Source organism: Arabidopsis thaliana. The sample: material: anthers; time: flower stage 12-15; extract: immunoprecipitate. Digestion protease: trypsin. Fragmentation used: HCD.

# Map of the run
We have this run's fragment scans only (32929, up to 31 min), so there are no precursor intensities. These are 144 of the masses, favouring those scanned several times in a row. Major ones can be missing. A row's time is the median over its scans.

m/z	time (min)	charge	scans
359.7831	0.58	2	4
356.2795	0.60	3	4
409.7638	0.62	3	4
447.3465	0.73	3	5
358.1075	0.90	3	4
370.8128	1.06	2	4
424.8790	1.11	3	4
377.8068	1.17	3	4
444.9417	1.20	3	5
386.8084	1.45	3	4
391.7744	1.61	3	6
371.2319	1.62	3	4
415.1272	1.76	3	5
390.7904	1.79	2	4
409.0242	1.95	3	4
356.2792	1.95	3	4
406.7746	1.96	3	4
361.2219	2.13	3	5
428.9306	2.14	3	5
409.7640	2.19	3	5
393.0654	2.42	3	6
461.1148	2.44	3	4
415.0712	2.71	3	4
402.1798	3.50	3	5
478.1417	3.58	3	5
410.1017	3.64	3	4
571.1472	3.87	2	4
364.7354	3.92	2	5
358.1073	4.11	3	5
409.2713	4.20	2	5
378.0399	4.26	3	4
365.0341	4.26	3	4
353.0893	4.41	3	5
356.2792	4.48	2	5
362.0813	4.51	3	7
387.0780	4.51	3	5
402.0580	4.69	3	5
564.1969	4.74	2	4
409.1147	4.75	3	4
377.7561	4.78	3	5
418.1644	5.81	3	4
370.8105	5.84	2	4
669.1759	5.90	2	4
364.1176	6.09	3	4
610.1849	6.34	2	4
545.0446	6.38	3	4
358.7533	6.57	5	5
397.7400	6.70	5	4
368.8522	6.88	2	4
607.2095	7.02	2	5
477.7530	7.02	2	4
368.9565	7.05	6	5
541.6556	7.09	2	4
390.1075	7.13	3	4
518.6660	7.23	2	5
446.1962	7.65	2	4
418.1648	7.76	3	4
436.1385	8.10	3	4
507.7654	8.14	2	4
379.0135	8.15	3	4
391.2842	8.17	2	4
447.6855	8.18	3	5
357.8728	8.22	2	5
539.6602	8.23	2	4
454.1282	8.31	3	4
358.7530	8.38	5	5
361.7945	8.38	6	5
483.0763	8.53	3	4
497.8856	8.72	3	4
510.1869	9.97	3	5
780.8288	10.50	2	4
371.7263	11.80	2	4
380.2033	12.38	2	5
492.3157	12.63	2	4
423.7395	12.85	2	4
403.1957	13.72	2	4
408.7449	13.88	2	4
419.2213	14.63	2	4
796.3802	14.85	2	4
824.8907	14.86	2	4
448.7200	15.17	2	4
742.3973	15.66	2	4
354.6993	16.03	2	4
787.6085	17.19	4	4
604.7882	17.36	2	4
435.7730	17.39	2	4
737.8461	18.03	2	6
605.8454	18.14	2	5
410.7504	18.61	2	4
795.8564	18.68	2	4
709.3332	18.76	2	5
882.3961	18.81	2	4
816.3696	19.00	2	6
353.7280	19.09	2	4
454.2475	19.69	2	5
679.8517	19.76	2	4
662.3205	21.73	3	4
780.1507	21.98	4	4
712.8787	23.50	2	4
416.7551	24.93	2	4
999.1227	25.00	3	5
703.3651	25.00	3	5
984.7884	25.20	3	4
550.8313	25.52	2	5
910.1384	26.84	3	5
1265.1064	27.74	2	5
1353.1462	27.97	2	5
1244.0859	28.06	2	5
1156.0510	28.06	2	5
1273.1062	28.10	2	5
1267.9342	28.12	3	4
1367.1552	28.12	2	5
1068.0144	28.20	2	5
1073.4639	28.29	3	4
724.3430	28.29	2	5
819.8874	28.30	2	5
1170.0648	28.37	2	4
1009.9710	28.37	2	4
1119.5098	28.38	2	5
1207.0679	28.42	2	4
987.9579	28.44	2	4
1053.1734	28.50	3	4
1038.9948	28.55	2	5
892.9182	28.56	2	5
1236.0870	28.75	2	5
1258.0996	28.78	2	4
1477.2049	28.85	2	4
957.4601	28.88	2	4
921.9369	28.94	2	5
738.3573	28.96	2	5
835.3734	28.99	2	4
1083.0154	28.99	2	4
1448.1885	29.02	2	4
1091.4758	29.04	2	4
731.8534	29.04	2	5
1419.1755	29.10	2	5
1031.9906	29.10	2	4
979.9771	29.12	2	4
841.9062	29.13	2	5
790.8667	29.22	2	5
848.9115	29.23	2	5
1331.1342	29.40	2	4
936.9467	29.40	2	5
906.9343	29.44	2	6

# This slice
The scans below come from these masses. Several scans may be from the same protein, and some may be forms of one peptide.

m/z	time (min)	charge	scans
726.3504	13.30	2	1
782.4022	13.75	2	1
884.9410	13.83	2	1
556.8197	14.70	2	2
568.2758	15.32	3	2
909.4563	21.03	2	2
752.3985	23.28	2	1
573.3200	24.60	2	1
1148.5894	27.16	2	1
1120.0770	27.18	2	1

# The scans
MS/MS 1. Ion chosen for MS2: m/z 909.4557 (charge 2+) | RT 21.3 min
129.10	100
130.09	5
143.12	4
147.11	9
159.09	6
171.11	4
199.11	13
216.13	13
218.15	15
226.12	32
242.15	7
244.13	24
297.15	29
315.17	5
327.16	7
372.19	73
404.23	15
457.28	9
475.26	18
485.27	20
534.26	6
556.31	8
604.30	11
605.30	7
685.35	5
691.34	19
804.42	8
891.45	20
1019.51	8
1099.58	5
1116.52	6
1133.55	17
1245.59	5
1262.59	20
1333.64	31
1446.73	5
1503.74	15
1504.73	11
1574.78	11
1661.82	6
ID: [+57.0215]-VSAGLAENQSLSEAWAK (0.85)
Ions assigned:
147.11 y(1)+
218.15 y(2)+
404.23 y(3)+
475.26 y(4)+
604.30 y(5)+
691.34 y(6)+
804.42 y(7)+
891.45 y(8)+
1019.51 y(9)+
1133.55 y(10)+
1262.59 y(11)+
1333.64 y(12)+
1446.73 y(13)+
1503.74 y(14)+
1574.78 y(15)+
1661.82 y(16)+
244.13 b(2)+
315.17 b(3)+
372.19 b(4)+
485.27 b(5)+
556.31 b(6)+
685.35 b(7)+
130.09 y(1)-NH3+
1116.52 y(10)-NH3+
1245.59 y(11)-NH3+
226.12 b(2)-H2O+
297.15 b(3)-H2O+
129.10 a(1)+
216.13 a(2)+
457.28 a(5)+
143.12 int(GL-CO)
171.11 int(GL)
242.15 int(AGL)
159.09 W immonium

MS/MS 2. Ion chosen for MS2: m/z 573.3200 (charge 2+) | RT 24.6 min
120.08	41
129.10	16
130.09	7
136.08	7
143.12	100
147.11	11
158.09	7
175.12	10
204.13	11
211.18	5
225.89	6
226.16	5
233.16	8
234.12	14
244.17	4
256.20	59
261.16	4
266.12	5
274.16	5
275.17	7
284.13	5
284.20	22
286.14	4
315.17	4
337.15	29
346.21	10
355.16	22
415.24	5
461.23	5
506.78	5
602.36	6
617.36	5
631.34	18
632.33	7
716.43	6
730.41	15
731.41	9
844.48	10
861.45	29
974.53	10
ID: [+57.0215]-IMIVAITDGR (0.35); AVLNFPLDAGK isolated at M+1 (0.10)
More than one peptide fits the precursor and some of the fragments.
Ions assigned for the first candidate:
175.12 y(1)+
632.33 y(6)+
731.41 y(7)+
844.48 y(8)+
415.24 b(3)+
158.09 y(1)-NH3+
143.12 a(1)+
274.16 a(2)+
284.20 int(IVA)

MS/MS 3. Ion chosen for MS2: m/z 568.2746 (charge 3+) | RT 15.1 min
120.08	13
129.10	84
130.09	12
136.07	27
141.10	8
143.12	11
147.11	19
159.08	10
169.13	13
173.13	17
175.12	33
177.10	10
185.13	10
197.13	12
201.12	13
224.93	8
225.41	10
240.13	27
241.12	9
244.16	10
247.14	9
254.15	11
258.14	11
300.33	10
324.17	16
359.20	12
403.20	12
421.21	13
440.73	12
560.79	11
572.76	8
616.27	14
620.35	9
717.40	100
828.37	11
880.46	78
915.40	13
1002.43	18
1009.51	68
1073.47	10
ID: LSSALSAASSAC[+57.0215]DH[+57.0215]IR (0.50); LSSALSAASSAC[+57.0215]D[+57.0215]HIR (0.25)
The site of the modification is ambiguous.
Ions assigned for the first candidate:
175.12 y(1)+
828.37 y(6)+
915.40 y(7)+
1002.43 y(8)+
1073.47 y(9)+
572.76 y(10)++
616.27 y(11)++
201.12 b(2)+
173.13 a(2)+

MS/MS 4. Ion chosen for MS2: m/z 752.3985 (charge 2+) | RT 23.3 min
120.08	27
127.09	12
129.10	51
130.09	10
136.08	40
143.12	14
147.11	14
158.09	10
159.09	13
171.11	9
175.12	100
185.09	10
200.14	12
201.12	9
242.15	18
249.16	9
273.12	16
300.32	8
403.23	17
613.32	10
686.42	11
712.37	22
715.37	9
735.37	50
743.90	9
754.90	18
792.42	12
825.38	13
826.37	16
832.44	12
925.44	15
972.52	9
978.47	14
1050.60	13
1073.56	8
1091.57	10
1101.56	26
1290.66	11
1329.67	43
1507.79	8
ID: [+57.0215]-RAQLGEIFELDR (0.80)
Ions assigned:
175.12 y(1)+
403.23 y(3)+
792.42 y(6)+
1091.57 y(9)+
1290.66 y(11)+
712.37 b(6)+
972.52 b(8)+
1101.56 b(9)+
1329.67 b(11)+
158.09 y(1)-NH3+
273.12 y(2)-NH3+
1073.56 y(9)-H2O+
143.12 int(LG-CO)
171.11 int(LG)
242.15 int(QL)
120.08 F immonium

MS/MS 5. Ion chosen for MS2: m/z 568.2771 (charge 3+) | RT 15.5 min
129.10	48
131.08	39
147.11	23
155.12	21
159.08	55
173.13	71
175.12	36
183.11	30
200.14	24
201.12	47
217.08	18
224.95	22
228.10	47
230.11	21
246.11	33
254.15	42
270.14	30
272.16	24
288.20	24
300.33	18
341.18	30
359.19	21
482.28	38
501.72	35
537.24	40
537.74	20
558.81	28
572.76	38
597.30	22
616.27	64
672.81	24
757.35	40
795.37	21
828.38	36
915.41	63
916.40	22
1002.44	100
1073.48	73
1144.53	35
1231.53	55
ID: LSSALSAASSAC[+57.0215]DH[+57.0215]IR (0.90)
Ions assigned:
175.12 y(1)+
288.20 y(2)+
482.28 y(3)+
597.30 y(4)+
757.35 y(5)+
828.38 y(6)+
915.41 y(7)+
1002.44 y(8)+
501.72 y(8)++
1073.48 y(9)+
537.24 y(9)++
1144.53 y(10)+
572.76 y(10)++
1231.53 y(11)+
616.27 y(11)++
672.81 y(12)++
795.37 y(15)++
201.12 b(2)+
359.19 b(4)+
183.11 b(2)-H2O+
270.14 b(3)-H2O+
341.18 b(4)-H2O+
173.13 a(2)+
131.08 int(SA-CO)
159.08 int(SA)
228.10 int(SSA-H2O)
230.11 int(SAA)
246.11 int(SSA)
254.15 int(SAL-H2O)
272.16 int(SAL)

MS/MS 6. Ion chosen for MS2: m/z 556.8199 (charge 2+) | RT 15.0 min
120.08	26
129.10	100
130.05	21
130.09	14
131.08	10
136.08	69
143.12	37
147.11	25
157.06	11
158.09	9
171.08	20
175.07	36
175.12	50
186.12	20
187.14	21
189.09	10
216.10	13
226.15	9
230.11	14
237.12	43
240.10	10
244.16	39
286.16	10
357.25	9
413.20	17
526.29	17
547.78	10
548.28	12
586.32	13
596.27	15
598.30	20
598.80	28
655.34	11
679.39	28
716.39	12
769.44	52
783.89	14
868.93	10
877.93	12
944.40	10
ID: [+57.0215]-TGKPSLDLPK (0.70)
Ions assigned:
147.11 y(1)+
244.16 y(2)+
357.25 y(3)+
769.44 y(7)+
216.10 b(2)+
129.10 y(1)-H2O+
130.09 y(1)-NH3+
226.15 y(2)-H2O+
131.08 a(1)+

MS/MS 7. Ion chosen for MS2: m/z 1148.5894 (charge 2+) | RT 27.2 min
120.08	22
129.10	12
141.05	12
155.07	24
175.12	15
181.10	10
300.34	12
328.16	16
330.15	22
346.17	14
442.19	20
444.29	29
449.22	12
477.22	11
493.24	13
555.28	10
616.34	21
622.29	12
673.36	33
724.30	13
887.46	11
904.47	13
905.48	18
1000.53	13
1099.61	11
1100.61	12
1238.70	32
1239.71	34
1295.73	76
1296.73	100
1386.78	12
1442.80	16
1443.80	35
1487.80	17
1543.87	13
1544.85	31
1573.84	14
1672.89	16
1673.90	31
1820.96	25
ID: MPTFFETFPVVLVDGD[+57.0215]GIVR (0.60); MPTFFETFPVVLVD[+57.0215]GDGIVR (0.15)
The site of the modification is ambiguous.
Ions assigned for the first candidate:
175.12 y(1)+
444.29 y(4)+
616.34 y(5)+
673.36 y(6)+
887.46 y(8)+
1000.53 y(9)+
1099.61 y(10)+
1295.73 y(12)+
1442.80 y(13)+
1543.87 y(14)+
1672.89 y(15)+
330.15 b(3)+
477.22 b(4)+
449.22 a(4)+
328.16 int(PTF-H2O)
346.17 int(PTF)
493.24 int(PTFF)
622.29 int(PTFFE)
120.08 F immonium
1100.61 y(10)+ 13C
1296.73 y(12)+ 13C
1673.90 y(15)+ 13C

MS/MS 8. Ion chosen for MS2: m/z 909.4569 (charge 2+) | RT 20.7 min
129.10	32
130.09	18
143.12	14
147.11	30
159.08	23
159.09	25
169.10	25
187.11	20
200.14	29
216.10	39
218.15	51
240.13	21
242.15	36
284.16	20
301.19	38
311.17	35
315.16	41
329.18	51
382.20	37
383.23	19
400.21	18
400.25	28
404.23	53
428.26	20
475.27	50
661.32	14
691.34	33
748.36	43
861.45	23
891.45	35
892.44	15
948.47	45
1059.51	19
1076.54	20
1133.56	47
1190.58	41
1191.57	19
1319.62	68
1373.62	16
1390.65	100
ID: none found

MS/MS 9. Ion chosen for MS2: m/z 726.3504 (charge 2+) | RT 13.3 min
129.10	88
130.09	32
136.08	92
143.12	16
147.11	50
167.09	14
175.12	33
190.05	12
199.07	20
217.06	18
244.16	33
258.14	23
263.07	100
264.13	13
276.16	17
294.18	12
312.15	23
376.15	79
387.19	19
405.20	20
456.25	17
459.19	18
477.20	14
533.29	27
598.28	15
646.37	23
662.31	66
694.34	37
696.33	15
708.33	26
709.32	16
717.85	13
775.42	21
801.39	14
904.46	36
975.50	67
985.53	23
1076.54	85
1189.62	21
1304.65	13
ID: M[+15.9949]DLTAEELKEEK (0.99)
Ions assigned:
147.11 y(1)+
276.16 y(2)+
405.20 y(3)+
533.29 y(4)+
646.37 y(5)+
775.42 y(6)+
904.46 y(7)+
975.50 y(8)+
1076.54 y(9)+
1189.62 y(10)+
1304.65 y(11)+
263.07 b(2)+
376.15 b(3)+
477.20 b(4)+
129.10 y(1)-H2O+
130.09 y(1)-NH3+
258.14 y(2)-H2O+
387.19 y(3)-H2O+
199.07 b(2)-CH4SO+
312.15 b(3)-CH4SO+
459.19 b(4)-H2O+
694.34 parent-CH4SO++

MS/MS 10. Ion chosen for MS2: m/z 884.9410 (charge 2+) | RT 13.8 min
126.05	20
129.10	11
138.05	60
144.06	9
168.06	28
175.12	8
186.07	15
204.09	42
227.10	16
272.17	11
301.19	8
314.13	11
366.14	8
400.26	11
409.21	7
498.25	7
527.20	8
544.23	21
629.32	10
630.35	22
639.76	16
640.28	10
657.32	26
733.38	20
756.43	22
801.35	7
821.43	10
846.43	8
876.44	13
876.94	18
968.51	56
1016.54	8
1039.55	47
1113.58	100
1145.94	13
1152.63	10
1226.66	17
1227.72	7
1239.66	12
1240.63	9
ID: STDPESIAPDAPRPTSK (0.90)
Ions assigned:
756.43 y(7)+
968.51 y(9)+
1039.55 y(10)+
1152.63 y(11)+
1239.66 y(12)+
733.38 y(14)++
129.10 y(1)-H2O+
314.13 int(TDP)

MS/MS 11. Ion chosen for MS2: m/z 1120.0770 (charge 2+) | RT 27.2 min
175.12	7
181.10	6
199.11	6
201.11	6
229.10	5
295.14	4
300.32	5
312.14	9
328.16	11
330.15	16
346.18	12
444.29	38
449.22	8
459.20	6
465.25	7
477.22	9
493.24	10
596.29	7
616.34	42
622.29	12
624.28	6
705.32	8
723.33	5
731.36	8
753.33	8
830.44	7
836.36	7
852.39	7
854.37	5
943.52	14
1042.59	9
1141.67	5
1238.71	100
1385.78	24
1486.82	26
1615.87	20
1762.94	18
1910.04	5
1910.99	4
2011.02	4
ID: MPTFFETFPVVLVDGDGIVR (0.99)
Ions assigned:
175.12 y(1)+
444.29 y(4)+
616.34 y(6)+
731.36 y(7)+
830.44 y(8)+
943.52 y(9)+
1042.59 y(10)+
1141.67 y(11)+
1238.71 y(12)+
1385.78 y(13)+
1486.82 y(14)+
1615.87 y(15)+
1762.94 y(16)+
229.10 b(2)+
330.15 b(3)+
477.22 b(4)+
624.28 b(5)+
753.33 b(6)+
854.37 b(7)+
312.14 b(3)-H2O+
459.20 b(4)-H2O+
836.36 b(7)-H2O+
201.11 a(2)+
449.22 a(4)+
596.29 a(5)+
181.10 int(PT-H2O)
199.11 int(PT)
295.14 int(FF)
328.16 int(PTF-H2O)
346.18 int(PTF)
493.24 int(PTFF)
622.29 int(PTFFE)
723.33 int(PTFFET)

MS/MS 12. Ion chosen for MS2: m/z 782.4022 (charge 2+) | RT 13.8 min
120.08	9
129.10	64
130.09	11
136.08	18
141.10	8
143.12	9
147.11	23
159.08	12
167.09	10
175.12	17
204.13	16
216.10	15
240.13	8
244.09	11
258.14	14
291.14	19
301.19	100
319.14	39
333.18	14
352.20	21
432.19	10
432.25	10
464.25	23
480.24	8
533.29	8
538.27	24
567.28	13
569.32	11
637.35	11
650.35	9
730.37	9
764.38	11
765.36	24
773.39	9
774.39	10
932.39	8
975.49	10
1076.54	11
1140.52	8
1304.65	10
Relative to scan 9, this peptide measures about 112.10 Da heavier. The peaks in common include that scan's y(1)+, y(4)+, y(8)+, y(9)+ and y(11)+.
ID: KMDLTAEELKEEK (0.90)
Ions assigned:
147.11 y(1)+
533.29 y(4)+
975.49 y(8)+
1076.54 y(9)+
1304.65 y(11)+
129.10 y(1)-H2O+
130.09 y(1)-NH3+
258.14 y(2)-H2O+
773.39 parent-H2O++

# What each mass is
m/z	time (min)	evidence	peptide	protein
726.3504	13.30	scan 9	M[+15.9949]DLTAEELKEEK	MDH1 (or a close relative)
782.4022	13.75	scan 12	KMDLTAEELKEEK	MDH1 (or a close relative)
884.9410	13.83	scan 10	STDPESIAPDAPRPTSK	CHLD
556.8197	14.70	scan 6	[+57.0215]-TGKPSLDLPK (uncertain)	psbB, if the peptide is right
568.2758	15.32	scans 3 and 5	LSSALSAASSAC[+57.0215]DH[+57.0215]IR	MDH1 (or a close relative)
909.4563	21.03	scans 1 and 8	[+57.0215]-VSAGLAENQSLSEAWAK	psbB
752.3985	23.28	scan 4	[+57.0215]-RAQLGEIFELDR (uncertain)	psbB, if the peptide is right
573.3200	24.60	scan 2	[+57.0215]-IMIVAITDGR (only a guess)	CHLD, if the peptide is right
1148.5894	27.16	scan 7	MPTFFETFPVVLVDGD[+57.0215]GIVR (uncertain)	psbB, if the peptide is right
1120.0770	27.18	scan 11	MPTFFETFPVVLVDGDGIVR	psbB

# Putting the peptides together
- Scans 1 and 11: 2 peptides of Photosystem II CP47 reaction center protein (psbB, P56777). These scans cover residues 288-304 and 359-378 of its 508 residues. Scans 4, 6 and 7 may belong here too.
- Scans 5, 9 and 12: 3 peptides of Malate dehydrogenase 1, cytoplasmic (MDH1, P93819). These scans cover residues 241-256 and 312-324 of its 332 residues. Each could also come from a close relative. Scan 3 may belong here too.